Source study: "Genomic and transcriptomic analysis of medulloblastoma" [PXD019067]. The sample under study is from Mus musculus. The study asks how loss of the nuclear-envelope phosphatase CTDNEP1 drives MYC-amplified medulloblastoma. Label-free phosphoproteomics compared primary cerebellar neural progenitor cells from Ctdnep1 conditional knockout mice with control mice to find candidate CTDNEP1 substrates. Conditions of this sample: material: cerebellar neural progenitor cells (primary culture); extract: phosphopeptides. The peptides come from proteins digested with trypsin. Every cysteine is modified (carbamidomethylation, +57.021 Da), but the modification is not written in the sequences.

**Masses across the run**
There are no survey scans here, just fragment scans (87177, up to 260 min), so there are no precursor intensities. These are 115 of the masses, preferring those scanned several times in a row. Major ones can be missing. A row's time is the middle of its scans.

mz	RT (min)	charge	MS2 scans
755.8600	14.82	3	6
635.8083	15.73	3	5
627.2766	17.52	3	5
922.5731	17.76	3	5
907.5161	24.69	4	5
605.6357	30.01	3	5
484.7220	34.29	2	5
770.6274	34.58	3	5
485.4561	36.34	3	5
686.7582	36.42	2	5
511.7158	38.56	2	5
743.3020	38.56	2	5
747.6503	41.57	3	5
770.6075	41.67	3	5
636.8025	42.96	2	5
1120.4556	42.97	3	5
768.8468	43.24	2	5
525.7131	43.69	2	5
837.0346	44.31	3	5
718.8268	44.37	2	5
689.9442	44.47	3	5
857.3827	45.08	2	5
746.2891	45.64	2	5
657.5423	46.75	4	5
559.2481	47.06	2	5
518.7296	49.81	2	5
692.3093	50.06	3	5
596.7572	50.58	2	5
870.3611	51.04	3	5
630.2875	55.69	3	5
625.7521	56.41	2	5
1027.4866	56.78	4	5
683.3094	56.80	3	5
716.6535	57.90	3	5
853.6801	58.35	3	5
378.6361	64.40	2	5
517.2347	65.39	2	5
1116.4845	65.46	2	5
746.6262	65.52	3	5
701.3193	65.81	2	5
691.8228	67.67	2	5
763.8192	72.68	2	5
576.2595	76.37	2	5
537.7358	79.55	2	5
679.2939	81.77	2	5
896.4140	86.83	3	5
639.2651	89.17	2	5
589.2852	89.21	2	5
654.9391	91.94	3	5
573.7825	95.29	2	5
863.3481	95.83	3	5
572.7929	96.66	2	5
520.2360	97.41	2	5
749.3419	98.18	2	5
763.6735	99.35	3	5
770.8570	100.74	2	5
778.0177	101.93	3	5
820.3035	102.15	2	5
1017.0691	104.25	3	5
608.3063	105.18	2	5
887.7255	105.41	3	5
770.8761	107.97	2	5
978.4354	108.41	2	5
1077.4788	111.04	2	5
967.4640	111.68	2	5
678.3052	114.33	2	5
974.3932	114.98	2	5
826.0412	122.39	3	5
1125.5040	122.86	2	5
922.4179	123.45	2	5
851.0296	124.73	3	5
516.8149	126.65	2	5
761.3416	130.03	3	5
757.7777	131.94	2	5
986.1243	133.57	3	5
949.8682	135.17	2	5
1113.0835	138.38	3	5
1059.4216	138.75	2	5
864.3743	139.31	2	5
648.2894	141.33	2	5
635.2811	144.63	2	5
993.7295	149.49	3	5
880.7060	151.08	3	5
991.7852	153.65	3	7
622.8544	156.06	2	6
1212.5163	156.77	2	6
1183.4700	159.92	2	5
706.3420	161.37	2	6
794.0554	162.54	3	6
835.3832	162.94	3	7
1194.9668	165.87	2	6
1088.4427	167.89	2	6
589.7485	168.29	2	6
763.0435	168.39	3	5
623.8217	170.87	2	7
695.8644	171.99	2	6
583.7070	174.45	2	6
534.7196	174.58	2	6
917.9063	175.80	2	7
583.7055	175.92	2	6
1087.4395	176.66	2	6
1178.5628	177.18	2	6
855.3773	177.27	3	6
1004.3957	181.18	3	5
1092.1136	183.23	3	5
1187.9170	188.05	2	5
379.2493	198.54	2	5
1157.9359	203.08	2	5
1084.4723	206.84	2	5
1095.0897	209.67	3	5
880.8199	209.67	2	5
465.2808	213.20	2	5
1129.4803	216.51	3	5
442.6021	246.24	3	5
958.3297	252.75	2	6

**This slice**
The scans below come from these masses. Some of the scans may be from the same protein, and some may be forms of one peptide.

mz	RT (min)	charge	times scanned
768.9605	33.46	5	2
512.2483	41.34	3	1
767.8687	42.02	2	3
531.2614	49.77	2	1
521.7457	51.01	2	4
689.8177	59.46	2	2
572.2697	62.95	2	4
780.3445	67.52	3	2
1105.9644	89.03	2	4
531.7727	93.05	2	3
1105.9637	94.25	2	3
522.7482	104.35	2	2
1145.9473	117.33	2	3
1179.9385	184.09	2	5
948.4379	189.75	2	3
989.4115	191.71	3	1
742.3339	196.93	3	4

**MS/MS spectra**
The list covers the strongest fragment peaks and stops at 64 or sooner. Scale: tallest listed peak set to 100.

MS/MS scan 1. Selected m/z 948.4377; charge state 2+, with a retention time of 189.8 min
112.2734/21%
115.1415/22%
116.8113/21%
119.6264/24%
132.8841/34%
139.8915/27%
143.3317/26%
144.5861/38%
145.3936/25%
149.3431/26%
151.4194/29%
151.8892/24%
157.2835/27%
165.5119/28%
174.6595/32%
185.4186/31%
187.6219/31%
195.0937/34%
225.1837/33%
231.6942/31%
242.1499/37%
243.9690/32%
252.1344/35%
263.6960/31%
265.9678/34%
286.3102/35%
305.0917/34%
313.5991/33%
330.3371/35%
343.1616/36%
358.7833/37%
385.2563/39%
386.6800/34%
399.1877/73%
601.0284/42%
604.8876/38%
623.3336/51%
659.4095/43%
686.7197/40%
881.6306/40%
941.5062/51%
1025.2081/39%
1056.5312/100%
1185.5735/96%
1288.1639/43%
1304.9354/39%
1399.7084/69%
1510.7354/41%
Match: S[Phospho]SLETLEDIEENAPLR - 65%; SS[Phospho]LETLEDIEENAPLR - 25%
From: CDK5 and ABL1 enzyme substrate 1 (Cables1, Q9ESJ1)
Annotation (top candidate):
385.26	y3
399.19	b4-H3PO4
941.51	y8
1056.53	y9
1185.57	y10
1399.71	y12
1510.74	y13-H2O

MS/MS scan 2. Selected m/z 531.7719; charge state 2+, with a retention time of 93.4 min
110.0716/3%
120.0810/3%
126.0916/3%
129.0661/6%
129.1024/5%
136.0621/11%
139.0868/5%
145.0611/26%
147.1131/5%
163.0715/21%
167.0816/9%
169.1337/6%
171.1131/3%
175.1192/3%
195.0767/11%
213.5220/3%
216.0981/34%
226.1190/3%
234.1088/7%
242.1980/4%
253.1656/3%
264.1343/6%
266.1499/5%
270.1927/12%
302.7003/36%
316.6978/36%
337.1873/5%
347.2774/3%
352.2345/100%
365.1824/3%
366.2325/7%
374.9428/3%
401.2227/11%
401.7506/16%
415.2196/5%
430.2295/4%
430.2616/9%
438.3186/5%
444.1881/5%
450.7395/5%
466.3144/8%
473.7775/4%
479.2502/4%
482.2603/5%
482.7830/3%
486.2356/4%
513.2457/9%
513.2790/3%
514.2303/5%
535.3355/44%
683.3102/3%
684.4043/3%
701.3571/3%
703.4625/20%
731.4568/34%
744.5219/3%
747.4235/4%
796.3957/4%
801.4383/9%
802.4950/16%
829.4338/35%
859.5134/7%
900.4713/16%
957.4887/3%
Match: RLPVS[Phospho]PVAGS - 99%
From: U3 small nucleolar RNA-interacting protein 2 (Rrp9, Q91WM3)
Annotation:
129.07	internal AG
145.06	y2-H2O
163.07	y2
171.11	internal VA
216.10	y3-H2O
234.11	y3
242.20	a2
253.17	b2-NH3
270.19	b2
316.70	b6-H3PO4^2+
366.23	b7-H3PO4^2+
401.75	b8-H3PO4^2+
415.22	b7^2+
430.23	y5
430.26	b9-H3PO4^2+
438.32	a4
450.74	b8^2+
466.31	b4
479.25	b9^2+
482.78	parent-H3PO4^2+
535.34	b5-H3PO4
731.46	b7-H3PO4
801.44	a7
802.50	b8-H3PO4
829.43	b7
859.51	b9-H3PO4
900.47	b8
957.49	b9

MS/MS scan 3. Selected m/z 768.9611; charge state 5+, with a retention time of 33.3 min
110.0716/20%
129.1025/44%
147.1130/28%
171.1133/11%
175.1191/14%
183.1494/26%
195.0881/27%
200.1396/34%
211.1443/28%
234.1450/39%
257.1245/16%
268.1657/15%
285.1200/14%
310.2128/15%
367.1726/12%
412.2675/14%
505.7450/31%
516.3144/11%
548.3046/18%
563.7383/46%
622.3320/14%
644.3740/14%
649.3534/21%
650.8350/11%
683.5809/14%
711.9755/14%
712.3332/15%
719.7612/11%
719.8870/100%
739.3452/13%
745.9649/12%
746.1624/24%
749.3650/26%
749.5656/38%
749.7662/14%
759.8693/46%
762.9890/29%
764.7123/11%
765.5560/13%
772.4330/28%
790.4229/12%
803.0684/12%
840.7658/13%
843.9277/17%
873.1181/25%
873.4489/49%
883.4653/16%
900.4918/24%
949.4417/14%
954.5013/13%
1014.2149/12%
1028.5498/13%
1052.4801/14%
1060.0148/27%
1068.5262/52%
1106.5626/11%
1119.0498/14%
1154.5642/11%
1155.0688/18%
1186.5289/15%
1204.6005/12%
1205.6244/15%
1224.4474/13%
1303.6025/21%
Match: GSAS[Phospho]PHKSS[Phospho]PQPLVATPSQHHHQQQQQQQQQIK - 60%; GSAS[Phospho]PHKS[Phospho]SPQPLVATPSQHHHQQQQQQQQQIK - 15%; GS[Phospho]ASPHKSS[Phospho]PQPLVATPSQHHHQQQQQQQQQIK - 10%
From: CXXC-type zinc finger protein 1 (Cxxc1, Q9CWW7)
Annotation (top candidate):
110.07	imm(H)
129.10	y1-H2O
147.11	y1
285.12	b4-H3PO4
310.21	internal PLV
516.31	y4
563.74	b11-H3PO4^2+
644.37	y5
749.37	parent-H3PO4^5+
749.57	parent-H3PO4^5+ iso1
749.77	parent-H3PO4^5+ iso2
765.56	parent-NH3^5+
772.43	y6
803.07	y20^3+
840.77	y21^3+
843.93	y13^2+
873.12	y22^3+
873.45	y22^3+ iso1
883.47	y7-NH3
900.49	y7
1028.55	y8
1060.01	y17-NH3^2+
1068.53	y17^2+
1119.05	y18^2+
1154.56	y19^2+
1155.07	y19^2+ iso1
1224.45	b11

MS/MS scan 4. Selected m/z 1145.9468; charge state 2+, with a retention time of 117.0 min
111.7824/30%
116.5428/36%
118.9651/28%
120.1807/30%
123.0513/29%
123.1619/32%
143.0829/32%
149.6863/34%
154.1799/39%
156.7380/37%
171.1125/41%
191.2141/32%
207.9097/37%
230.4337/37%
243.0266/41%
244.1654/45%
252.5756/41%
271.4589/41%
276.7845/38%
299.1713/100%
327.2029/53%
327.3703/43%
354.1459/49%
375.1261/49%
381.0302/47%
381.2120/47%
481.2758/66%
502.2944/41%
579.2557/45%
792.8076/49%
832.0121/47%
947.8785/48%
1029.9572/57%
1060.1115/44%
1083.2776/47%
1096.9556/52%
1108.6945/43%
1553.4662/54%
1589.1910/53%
Match: VAQVLS[Phospho]CEGEDEDEAPGT[Phospho]PK - 90%
From: DNA ligase 1 (Lig1, P37913)
Annotation:
171.11	b2
244.17	y2
299.17	b3
327.20	y3-H3PO4
381.21	b4-NH3
481.28	y5-H3PO4
579.26	y5
947.88	y17-H3PO4^2+
1096.96	parent-H3PO4^2+

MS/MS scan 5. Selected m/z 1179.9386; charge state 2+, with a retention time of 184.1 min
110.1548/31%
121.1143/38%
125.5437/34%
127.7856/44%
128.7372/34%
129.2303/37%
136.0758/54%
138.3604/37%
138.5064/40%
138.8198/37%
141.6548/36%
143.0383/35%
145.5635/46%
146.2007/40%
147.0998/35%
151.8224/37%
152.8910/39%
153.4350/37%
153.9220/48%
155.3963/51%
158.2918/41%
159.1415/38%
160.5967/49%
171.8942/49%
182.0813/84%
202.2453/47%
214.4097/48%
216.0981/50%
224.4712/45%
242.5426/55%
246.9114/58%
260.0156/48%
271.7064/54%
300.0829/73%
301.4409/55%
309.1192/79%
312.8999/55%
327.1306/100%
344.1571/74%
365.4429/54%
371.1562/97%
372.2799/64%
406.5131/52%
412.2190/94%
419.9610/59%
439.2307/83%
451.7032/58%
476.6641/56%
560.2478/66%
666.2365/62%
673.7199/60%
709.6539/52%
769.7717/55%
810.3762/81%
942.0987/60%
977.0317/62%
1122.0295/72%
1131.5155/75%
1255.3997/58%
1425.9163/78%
Match: QSQIQNQQS[Phospho]S[Phospho]DLDSDVEDY - 25%; QSQIQNQQS[Phospho]SDLDS[Phospho]DVEDY - 20%; QSQIQNQQSS[Phospho]DLDS[Phospho]DVEDY - 10%
From: DNA ligase 1 (Lig1, P37913), if the peptide is right
Annotation (top candidate):
136.08	imm(Y)
182.08	y1
216.10	b2
327.13	b3-NH3
344.16	b3
439.23	b4-H2O
810.38	b7-NH3

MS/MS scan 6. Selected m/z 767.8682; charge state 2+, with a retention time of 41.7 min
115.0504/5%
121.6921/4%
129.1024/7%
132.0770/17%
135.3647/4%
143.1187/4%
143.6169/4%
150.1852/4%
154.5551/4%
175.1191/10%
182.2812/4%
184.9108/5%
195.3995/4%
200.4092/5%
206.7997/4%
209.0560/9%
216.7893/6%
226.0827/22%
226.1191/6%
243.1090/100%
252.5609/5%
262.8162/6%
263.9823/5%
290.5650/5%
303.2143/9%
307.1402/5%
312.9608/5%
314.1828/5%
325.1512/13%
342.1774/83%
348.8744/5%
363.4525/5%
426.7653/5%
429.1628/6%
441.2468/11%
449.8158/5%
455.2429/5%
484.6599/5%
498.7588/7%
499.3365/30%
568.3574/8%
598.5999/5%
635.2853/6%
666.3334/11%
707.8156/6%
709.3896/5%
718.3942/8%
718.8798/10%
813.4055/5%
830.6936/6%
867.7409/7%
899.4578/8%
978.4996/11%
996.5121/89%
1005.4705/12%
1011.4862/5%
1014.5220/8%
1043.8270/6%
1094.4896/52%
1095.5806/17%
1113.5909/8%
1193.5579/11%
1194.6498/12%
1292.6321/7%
Match: NQVVPESDS[Phospho]PVKR - 99%
From: DNA ligase 1 (Lig1, P37913)
Annotation:
175.12	y1
226.08	b2-NH3
243.11	b2
303.21	y2
314.18	a3
325.15	b3-NH3
342.18	b3
429.16	internal PESD
441.25	b4
498.76	y9-H3PO4^2+
499.34	y4
568.36	y5-H3PO4
666.33	y5
718.88	parent-H3PO4^2+
899.46	y8-H3PO4
996.51	y9-H3PO4
1094.49	y9
1095.58	y10-H3PO4
1193.56	y10
1194.65	y11-H3PO4
1292.63	y11

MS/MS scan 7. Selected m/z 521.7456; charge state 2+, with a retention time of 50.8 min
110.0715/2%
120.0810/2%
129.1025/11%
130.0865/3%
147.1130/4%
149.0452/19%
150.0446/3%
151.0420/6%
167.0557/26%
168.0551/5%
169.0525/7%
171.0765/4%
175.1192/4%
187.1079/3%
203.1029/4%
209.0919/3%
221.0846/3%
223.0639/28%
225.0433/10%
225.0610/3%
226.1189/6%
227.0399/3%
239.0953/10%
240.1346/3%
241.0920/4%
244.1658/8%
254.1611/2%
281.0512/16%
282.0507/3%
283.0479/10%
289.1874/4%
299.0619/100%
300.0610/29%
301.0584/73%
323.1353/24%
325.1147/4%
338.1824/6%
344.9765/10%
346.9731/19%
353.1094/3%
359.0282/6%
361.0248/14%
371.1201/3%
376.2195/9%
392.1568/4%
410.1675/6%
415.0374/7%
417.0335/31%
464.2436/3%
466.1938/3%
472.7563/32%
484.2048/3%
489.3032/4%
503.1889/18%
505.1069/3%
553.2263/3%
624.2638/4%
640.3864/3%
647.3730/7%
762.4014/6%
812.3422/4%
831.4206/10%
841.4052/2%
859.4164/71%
Match: IS[Phospho]DGTISAAK - 90%
From: Formin-binding protein 1-like (Fnbp1l, Q8K012)
Annotation:
129.10	y1-H2O
130.09	y1-NH3
147.11	y1
289.19	y3
376.22	y4
472.76	parent-H3PO4^2+
489.30	y5
647.37	y7
762.40	y8
831.42	y9-H3PO4

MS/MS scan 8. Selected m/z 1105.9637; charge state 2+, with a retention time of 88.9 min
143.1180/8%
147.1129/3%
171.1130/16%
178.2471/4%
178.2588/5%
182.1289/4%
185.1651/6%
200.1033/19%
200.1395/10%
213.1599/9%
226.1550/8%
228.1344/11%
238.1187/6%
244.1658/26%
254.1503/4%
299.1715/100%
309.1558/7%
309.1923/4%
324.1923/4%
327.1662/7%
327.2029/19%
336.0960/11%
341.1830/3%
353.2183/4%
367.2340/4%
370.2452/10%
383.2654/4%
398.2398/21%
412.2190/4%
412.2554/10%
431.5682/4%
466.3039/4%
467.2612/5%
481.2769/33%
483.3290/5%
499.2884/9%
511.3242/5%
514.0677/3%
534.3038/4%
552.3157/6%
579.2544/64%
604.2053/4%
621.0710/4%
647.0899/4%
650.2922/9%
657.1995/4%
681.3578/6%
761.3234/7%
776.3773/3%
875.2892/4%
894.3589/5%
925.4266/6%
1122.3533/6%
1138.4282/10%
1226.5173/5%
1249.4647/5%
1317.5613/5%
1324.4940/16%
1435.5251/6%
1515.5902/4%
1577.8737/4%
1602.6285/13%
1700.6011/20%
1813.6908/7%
Compared with scan 4, this peptide measures about 79.97 Da lighter. Shared peaks include that scan's b2, b3, y2 and y5.
Match: VAQVLSCEGEDEDEAPGT[Phospho]PK - 99%
From: DNA ligase 1 (Lig1, P37913)
Annotation:
143.12	a2
147.11	y1
171.11	b2
185.17	internal VL-CO
200.10	internal AQ
200.14	internal QV-CO
213.16	internal VL
226.16	y2-H2O
228.13	internal QV
244.17	y2
299.17	b3
327.20	y3-H3PO4
336.10	internal PGT[Phospho]
370.25	a4
398.24	b4
412.26	internal AQVL
481.28	y5-H3PO4
483.33	a5
511.32	b5
552.32	y6-H3PO4
579.25	y5
650.29	y6
681.36	y7-H3PO4
761.32	y7-H2O
894.36	y8
925.43	y9-H3PO4
1138.43	y10
1226.52	y12-H3PO4
1249.46	y11-H2O
1317.56	b12
1324.49	y12
1435.53	y13-H2O
1515.59	y14-H3PO4
1602.63	y15-H3PO4
1700.60	y15
1813.69	y16

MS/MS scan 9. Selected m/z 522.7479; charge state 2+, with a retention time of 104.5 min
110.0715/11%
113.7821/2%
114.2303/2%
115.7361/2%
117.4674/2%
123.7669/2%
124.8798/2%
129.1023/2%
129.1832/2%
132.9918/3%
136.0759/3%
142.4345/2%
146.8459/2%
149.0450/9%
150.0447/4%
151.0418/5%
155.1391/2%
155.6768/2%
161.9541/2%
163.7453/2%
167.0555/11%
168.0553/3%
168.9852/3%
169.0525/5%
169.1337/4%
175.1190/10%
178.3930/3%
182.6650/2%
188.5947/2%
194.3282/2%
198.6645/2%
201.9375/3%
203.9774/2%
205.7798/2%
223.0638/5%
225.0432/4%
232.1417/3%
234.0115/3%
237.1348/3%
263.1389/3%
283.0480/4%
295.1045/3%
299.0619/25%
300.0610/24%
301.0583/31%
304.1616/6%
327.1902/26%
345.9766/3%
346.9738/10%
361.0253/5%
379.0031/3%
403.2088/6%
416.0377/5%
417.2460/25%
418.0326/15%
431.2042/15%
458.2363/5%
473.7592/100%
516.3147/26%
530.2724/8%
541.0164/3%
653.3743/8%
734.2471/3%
Match: [Gln->pyro-Glu]-QS[Phospho]IHVLER - 98%
From: Oxysterol-binding protein-related protein 6 (Osbpl6, Q8BXR9)
Annotation:
110.07	imm(H)
175.12	y1
237.13	internal HV
304.16	y2
327.19	y5^2+
417.25	y3
431.20	b4-H3PO4
473.76	parent-H3PO4^2+
516.31	y4
530.27	b5-H3PO4
653.37	y5

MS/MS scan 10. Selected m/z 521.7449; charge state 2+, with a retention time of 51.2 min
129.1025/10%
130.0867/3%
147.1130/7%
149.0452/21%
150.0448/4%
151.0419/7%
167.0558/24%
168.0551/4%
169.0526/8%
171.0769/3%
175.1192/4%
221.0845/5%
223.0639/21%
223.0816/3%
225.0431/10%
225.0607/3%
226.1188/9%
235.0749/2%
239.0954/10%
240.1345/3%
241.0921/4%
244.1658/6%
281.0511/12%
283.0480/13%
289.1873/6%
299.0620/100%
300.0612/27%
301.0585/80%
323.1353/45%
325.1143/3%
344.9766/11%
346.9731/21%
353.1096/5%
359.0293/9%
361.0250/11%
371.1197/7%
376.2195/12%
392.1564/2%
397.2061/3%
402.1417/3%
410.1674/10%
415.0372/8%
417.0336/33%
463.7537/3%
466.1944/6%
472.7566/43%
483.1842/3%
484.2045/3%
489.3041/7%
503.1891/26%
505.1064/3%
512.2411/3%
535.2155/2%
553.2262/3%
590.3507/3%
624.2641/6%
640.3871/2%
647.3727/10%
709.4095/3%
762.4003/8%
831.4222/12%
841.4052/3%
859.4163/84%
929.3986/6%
The same precursor as scan 7 and at about the same time. Shared peaks include that scan's y1, y3, y4, y5, y7 and y8.
Match: IS[Phospho]DGTISAAK - 90%
From: Formin-binding protein 1-like (Fnbp1l, Q8K012)
Annotation:
129.10	y1-H2O
130.09	y1-NH3
147.11	y1
289.19	y3
376.22	y4
472.76	parent-H3PO4^2+
489.30	y5
590.35	y6
647.37	y7
762.40	y8
831.42	y9-H3PO4
929.40	y9

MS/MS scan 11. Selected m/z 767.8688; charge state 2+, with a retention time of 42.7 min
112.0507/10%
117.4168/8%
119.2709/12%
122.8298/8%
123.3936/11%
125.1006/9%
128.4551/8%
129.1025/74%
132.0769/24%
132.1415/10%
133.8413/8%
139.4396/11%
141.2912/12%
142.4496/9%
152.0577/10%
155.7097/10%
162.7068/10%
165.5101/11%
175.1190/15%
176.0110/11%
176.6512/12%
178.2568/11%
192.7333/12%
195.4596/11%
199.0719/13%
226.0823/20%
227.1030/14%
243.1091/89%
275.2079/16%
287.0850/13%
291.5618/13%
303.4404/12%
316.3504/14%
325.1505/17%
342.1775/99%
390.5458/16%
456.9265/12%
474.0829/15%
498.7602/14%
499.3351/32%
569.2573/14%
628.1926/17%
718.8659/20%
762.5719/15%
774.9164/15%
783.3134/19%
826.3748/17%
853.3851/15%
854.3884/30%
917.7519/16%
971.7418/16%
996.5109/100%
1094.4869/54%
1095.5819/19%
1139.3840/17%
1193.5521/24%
The same precursor as scan 6. The peaks in common include scan 6's b2, b3, y1, y4, y9 and y10.
Match: NQVVPESDS[Phospho]PVKR - 65%; NQVVPES[Phospho]DSPVKR - 20%
From: DNA ligase 1 (Lig1, P37913)
Annotation (top candidate):
175.12	y1
226.08	b2-NH3
227.10	internal PE
243.11	b2
325.15	b3-NH3
342.18	b3
498.76	y9-H3PO4^2+
499.34	y4
996.51	y9-H3PO4
1094.49	y9
1095.58	y10-H3PO4
1193.55	y10

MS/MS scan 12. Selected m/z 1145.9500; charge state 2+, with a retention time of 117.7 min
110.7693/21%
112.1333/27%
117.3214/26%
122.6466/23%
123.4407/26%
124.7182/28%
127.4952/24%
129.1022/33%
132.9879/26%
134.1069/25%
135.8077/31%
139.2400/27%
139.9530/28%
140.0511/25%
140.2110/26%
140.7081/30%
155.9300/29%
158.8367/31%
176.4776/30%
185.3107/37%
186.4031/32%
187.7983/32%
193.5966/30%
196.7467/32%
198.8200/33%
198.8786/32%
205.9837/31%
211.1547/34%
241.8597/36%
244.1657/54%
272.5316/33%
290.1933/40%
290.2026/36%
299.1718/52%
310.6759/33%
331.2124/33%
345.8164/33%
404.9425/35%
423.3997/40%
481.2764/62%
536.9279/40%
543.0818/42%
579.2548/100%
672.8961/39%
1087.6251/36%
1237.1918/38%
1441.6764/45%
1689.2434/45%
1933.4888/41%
The same precursor as scan 4. Shared peaks include scan 4's b3, y2 and y5.
Match: VAQVLS[Phospho]CEGEDEDEAPGT[Phospho]PK - 60%
From: DNA ligase 1 (Lig1, P37913), if the peptide is right
Annotation:
129.10	y1-H2O
244.17	y2
299.17	b3
481.28	y5-H3PO4
579.25	y5

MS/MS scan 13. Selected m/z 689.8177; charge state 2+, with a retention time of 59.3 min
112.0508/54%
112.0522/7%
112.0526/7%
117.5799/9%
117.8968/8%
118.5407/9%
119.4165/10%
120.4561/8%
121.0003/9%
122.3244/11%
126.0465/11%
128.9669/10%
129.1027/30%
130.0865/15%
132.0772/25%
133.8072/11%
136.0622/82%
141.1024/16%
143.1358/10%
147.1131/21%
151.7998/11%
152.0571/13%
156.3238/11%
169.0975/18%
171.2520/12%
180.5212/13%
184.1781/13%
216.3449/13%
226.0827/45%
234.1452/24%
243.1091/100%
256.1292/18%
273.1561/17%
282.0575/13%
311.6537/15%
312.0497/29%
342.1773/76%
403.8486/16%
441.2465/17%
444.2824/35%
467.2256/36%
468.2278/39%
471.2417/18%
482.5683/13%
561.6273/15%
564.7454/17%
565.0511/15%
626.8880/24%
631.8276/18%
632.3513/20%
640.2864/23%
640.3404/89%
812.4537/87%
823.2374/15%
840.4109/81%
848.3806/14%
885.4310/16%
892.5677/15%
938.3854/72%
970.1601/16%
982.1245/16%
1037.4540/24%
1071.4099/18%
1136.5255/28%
Compared with scan 6, the neutral mass is about 156.10 Da lighter. Shared peaks include that scan's b2, b3 and b4. Moved by the same mass: scan 6's y2 to 147.11 (y1 here), y9 to 938.39 (y8 here), y10 to 1037.45 (y9 here), y11 to 1136.53 (y10 here).
Match: NQVVPESDS[Phospho]PVK - 75%; NQVVPES[Phospho]DSPVK - 10%
From: DNA ligase 1 (Lig1, P37913)
Annotation (top candidate):
129.10	y1-H2O
130.09	y1-NH3
147.11	y1
226.08	b2-NH3
243.11	b2
342.18	b3
441.25	b4
840.41	y8-H3PO4
938.39	y8
1037.45	y9
1136.53	y10

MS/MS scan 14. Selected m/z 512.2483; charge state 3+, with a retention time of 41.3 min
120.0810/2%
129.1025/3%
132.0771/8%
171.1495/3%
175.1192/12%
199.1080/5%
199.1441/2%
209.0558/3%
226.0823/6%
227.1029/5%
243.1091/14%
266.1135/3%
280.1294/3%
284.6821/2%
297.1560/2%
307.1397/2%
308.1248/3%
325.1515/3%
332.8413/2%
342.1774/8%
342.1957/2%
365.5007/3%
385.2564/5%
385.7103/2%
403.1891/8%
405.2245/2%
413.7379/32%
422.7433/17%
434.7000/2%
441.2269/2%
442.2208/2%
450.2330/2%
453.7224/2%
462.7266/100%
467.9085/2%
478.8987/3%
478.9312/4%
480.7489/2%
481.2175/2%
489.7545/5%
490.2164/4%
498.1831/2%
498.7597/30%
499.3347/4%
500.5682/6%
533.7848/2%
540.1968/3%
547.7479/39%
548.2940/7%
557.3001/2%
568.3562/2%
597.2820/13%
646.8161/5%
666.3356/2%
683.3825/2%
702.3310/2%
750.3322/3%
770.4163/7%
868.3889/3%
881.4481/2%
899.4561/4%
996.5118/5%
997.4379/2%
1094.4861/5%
The same neutral mass as scan 6, at another charge and at about the same time. Recurring here: scan 6's b2, b3, y1, y4, y5 and y9.
Match: NQVVPESDS[Phospho]PVKR - 99%
From: DNA ligase 1 (Lig1, P37913)
Annotation:
171.15	internal VV-CO
175.12	y1
199.11	internal PE-CO
199.14	internal VV
226.08	b2-NH3
227.10	internal PE
243.11	b2
284.68	y5-H3PO4^2+
325.15	b3-NH3
342.18	b3
342.20	y6-H3PO4^2+
385.26	y3-NH3
385.71	y7-H3PO4^2+
434.70	y7^2+
450.23	y8-H3PO4^2+
490.22	y8-H2O^2+
498.76	y9-H3PO4^2+
499.33	y4
547.75	y9^2+
548.29	y10-H3PO4^2+
568.36	y5-H3PO4
597.28	y10^2+
646.82	y11^2+
666.34	y5
683.38	y6-H3PO4
702.33	y12-NH3^2+
770.42	y7-H3PO4
868.39	y7
899.46	y8-H3PO4
996.51	y9-H3PO4
997.44	y8
1094.49	y9

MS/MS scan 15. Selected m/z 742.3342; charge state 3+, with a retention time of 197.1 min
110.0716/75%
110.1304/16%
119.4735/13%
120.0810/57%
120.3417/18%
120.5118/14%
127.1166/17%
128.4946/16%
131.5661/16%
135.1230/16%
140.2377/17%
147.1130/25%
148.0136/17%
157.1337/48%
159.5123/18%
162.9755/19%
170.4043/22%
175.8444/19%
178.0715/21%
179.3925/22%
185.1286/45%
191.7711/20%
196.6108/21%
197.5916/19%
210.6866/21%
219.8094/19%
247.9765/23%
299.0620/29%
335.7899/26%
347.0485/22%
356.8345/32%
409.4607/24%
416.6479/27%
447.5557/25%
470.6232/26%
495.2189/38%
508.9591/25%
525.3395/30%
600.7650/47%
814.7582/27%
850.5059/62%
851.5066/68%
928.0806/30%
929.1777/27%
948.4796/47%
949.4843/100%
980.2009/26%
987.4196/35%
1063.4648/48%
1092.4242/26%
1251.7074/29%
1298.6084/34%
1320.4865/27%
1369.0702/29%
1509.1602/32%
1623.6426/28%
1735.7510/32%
Match: no reliable match

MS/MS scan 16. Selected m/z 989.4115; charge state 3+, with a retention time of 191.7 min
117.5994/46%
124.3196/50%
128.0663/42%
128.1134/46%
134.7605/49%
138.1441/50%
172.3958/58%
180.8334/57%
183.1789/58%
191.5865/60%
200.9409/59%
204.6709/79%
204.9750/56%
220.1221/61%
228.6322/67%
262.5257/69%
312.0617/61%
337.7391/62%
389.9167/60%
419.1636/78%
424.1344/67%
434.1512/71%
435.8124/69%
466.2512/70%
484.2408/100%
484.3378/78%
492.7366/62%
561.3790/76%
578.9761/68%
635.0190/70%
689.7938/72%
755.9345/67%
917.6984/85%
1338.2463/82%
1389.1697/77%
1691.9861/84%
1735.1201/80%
Match: no peptide assigned

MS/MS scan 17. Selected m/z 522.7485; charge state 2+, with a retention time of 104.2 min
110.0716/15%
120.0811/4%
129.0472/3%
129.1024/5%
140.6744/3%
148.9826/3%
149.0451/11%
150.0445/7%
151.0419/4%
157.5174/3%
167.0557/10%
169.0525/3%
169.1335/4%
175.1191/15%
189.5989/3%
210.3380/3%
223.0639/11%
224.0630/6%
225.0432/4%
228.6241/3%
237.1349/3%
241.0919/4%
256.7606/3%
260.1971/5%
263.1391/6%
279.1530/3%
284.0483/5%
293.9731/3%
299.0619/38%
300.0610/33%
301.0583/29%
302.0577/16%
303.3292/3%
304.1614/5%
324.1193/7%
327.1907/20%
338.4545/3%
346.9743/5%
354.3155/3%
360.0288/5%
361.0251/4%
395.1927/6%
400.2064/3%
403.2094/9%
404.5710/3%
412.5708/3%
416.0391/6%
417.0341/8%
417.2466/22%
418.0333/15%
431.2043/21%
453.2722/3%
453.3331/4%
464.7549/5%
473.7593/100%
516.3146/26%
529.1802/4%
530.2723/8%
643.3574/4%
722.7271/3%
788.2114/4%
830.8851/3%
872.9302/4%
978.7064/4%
Same precursor as scan 9 and at about the same time. Shared peaks include that scan's y1, y2, y3, y4 and y5^2+.
Match: [Gln->pyro-Glu]-QS[Phospho]IHVLER - 99%
From: Oxysterol-binding protein-related protein 6 (Osbpl6, Q8BXR9)
Annotation:
110.07	imm(H)
175.12	y1
237.13	internal HV
304.16	y2
327.19	y5^2+
417.25	y3
431.20	b4-H3PO4
473.76	parent-H3PO4^2+
516.31	y4
529.18	b4
530.27	b5-H3PO4
643.36	b6-H3PO4

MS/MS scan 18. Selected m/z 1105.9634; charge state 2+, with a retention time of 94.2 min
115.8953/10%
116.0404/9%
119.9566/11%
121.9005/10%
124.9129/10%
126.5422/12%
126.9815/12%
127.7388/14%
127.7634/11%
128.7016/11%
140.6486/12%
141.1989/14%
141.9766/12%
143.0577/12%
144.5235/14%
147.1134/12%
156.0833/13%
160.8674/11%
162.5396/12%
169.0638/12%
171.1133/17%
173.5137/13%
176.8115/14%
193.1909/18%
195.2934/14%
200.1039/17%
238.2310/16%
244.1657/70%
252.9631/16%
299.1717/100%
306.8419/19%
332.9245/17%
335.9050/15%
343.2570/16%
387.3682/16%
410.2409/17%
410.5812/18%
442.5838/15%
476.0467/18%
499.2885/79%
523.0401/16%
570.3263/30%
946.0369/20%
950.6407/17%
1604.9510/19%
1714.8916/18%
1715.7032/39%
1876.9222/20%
The same precursor as scan 8, but 5 min later. A modification may sit on another residue here, which would move the fragments between the two sites. Shared peaks include that scan's b2, b3, y1 and y2.
Match: VAQVLS[Phospho]CEGEDEDEAPGTPK - 90%
From: DNA ligase 1 (Lig1, P37913)
Annotation:
147.11	y1
171.11	b2
244.17	y2
299.17	b3
499.29	y5
570.33	y6
1715.70	y16-H3PO4

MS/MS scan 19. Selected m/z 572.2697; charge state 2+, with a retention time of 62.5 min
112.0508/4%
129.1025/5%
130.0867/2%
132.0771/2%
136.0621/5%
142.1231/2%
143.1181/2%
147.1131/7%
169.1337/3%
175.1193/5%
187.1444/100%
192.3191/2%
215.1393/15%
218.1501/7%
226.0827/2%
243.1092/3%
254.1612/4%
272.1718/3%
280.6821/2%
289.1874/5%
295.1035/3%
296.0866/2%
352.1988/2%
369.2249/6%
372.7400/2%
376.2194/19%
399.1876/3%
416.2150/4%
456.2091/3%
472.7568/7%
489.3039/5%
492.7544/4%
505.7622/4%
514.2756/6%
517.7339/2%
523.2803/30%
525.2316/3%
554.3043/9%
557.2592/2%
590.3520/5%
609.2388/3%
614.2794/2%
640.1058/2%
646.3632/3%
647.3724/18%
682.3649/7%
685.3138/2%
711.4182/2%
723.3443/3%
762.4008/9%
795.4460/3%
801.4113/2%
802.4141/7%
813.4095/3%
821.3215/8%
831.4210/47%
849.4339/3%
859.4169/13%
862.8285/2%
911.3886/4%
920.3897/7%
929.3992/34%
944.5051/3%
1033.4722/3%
Relative to scan 7, this peptide measures about 101.05 Da heavier. The peaks in common include that scan's y1, y3, y4, y5, y7 and y8.
Match: TIS[Phospho]DGTISAAK - 99%
From: Formin-binding protein 1-like (Fnbp1l, Q8K012)
Annotation:
129.10	y1-H2O
130.09	y1-NH3
147.11	y1
187.14	a2
215.14	b2
218.15	y2
289.19	y3
376.22	y4
399.19	b4-H3PO4
416.22	y9-H3PO4^2+
456.21	b5-H3PO4
472.76	y10-H3PO4^2+
489.30	y5
523.28	parent-H3PO4^2+
557.26	b6-H3PO4
590.35	y6
647.37	y7
762.40	y8
831.42	y9-H3PO4
911.39	y9-H2O
929.40	y9
944.51	y10-H3PO4

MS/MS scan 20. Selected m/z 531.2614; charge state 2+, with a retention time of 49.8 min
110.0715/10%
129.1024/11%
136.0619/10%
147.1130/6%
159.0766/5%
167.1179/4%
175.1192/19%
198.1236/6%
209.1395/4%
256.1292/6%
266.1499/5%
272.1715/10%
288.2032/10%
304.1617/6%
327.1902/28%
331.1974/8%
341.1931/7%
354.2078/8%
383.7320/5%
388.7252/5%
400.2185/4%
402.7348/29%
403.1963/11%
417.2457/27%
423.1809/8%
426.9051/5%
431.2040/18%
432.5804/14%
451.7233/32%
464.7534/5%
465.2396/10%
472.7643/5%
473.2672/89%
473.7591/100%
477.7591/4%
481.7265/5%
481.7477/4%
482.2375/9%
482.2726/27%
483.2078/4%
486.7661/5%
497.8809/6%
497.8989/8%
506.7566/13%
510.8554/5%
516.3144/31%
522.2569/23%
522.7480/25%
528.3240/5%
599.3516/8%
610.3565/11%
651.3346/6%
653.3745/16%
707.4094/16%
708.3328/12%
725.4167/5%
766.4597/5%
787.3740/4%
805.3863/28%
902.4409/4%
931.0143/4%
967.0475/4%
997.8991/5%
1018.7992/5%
Against scan 17, the neutral mass is about 17.03 Da heavier. Recurring here: scan 17's y1, y2, y3, y4 and y5^2+.
Match: QS[Phospho]IHVLER - 95%
From: Oxysterol-binding protein-related protein 6 (Osbpl6, Q8BXR9)
Annotation:
110.07	imm(H)
175.12	y1
304.16	y2
327.19	y5^2+
383.73	y6^2+
400.22	y3-NH3
417.25	y3
482.27	parent-H3PO4^2+
516.31	y4
522.26	parent-H2O^2+
522.75	parent-NH3^2+
653.37	y5
766.46	y6
Probable co-eluting peptide: TGPPPIS[Phospho]PSK (2+), giving y1 147.11, b2 159.08, b3 256.13, y3 331.20, y6 708.33, y7 805.39, y8 902.44

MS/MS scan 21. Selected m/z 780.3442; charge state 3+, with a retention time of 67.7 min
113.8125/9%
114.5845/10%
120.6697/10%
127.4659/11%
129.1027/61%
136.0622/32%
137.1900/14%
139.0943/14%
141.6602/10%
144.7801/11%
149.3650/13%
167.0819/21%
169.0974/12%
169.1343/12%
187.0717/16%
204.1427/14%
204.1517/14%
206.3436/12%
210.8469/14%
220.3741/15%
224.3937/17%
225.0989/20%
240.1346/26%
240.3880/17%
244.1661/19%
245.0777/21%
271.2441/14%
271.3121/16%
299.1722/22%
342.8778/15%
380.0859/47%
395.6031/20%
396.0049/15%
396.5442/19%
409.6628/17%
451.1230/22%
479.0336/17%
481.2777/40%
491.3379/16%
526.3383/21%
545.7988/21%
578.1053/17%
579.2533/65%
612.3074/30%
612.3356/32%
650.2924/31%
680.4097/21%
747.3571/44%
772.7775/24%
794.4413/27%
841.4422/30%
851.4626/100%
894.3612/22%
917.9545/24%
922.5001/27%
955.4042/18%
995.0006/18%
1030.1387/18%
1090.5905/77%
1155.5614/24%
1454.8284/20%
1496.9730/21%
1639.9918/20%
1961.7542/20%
Compared with scan 8, this peptide measures about 128.10 Da heavier. Shared peaks include scan 8's y2, y5, y6 and y8. Shifted by that mass: that scan's b4 to 526.34 (b5 here).
Match: KVAQVLSCEGEDEDEAPGT[Phospho]PK - 90%
From: DNA ligase 1 (Lig1, P37913)
Annotation:
129.10	y1-H2O
244.17	y2
481.28	y5-H3PO4
526.34	b5
579.25	y5
650.29	y6
894.36	y8

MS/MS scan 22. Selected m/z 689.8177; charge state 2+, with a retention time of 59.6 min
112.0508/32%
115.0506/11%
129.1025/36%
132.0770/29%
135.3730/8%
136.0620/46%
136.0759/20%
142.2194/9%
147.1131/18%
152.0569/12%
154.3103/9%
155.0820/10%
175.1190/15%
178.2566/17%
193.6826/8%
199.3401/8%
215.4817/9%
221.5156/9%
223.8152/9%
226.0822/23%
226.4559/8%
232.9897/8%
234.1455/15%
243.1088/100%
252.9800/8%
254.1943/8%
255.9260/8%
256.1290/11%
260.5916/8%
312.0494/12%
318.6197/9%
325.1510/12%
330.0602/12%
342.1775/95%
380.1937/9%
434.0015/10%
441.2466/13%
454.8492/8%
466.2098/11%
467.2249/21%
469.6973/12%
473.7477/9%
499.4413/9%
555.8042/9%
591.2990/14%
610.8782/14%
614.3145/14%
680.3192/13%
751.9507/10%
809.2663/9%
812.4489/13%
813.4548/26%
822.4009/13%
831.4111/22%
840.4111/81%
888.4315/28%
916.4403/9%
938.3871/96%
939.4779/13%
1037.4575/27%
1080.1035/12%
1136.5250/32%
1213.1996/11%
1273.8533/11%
Compared with scan 6, the neutral mass is about 156.10 Da lighter. Shared peaks include that scan's b2, b3 and b4. Moved by the same mass: that scan's y2 to 147.11 (y1 here), y9 to 938.39 (y8 here), y10 to 1037.46 (y9 here), y11 to 1136.53 (y10 here).
Match: NQVVPESDS[Phospho]PVK - 80%; NQVVPES[Phospho]DSPVK - 10%
From: DNA ligase 1 (Lig1, P37913)
Annotation (top candidate):
129.10	y1-H2O
147.11	y1
226.08	b2-NH3
243.11	b2
325.15	b3-NH3
342.18	b3
441.25	b4
469.70	y8^2+
614.31	y6-H3PO4
840.41	y8-H3PO4
938.39	y8
939.48	y9-H3PO4
1037.46	y9
1136.53	y10

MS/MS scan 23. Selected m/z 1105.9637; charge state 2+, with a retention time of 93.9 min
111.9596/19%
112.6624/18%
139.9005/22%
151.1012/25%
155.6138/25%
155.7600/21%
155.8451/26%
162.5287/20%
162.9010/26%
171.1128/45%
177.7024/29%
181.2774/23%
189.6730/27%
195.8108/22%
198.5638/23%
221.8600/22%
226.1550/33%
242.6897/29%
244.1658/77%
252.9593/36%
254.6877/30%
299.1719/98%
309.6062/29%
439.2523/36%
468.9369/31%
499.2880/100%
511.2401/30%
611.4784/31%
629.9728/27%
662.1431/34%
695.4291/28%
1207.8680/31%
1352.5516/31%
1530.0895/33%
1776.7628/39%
The same precursor as scan 8, but 5 min later. A modification may sit on another residue here, which would move the fragments between the two sites. Recurring here: that scan's b2, b3 and y2.
Match: VAQVLS[Phospho]CEGEDEDEAPGTPK - 55%
From: DNA ligase 1 (Lig1, P37913), if the peptide is right
Annotation:
171.11	b2
226.16	y2-H2O
244.17	y2
299.17	b3
499.29	y5

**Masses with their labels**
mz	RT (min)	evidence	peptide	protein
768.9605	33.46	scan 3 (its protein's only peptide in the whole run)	GSAS[Phospho]PHKSS[Phospho]PQPLVATPSQHHHQQQQQQQQQIK (site uncertain)	Cxxc1 (rests on one peptide)
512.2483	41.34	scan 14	NQVVPESDS[Phospho]PVKR	Lig1
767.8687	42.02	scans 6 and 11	NQVVPESDS[Phospho]PVKR	Lig1
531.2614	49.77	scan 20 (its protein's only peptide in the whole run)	QS[Phospho]IHVLER	Osbpl6 (rests on one peptide)
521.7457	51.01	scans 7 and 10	IS[Phospho]DGTISAAK	Fnbp1l
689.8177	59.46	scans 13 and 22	NQVVPESDS[Phospho]PVK (site uncertain)	Lig1
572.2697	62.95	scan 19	TIS[Phospho]DGTISAAK	Fnbp1l
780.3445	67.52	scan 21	KVAQVLSCEGEDEDEAPGT[Phospho]PK	Lig1
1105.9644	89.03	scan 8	VAQVLSCEGEDEDEAPGT[Phospho]PK	Lig1
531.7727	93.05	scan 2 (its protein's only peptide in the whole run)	RLPVS[Phospho]PVAGS	Rrp9 (rests on one peptide)
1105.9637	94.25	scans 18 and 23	VAQVLS[Phospho]CEGEDEDEAPGTPK	Lig1
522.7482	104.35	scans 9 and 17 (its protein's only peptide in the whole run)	[Gln->pyro-Glu]-QS[Phospho]IHVLER	Osbpl6 (rests on one peptide)
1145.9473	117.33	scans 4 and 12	VAQVLS[Phospho]CEGEDEDEAPGT[Phospho]PK	Lig1
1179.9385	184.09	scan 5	QSQIQNQQS[Phospho]S[Phospho]DLDSDVEDY (only a guess)	Lig1, if the peptide is right
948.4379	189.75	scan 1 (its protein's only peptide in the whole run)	S[Phospho]SLETLEDIEENAPLR (site uncertain)	Cables1 (rests on one peptide)
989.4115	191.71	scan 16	unassigned	-
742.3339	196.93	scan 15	unassigned	-

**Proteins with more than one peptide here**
- Scans 4, 6, 8, 11, 13, 14, 18, 21 and 22: 4 peptides of DNA ligase 1 (Lig1, P37913). These scans cover residues 43-55 and 59-79 of its 916 residues. Scans 5, 12 and 23 may belong here too.
- Scans 7, 10 and 19: 2 peptides of Formin-binding protein 1-like (Fnbp1l, Q8K012). These scans cover residues 293-303 of its 605 residues.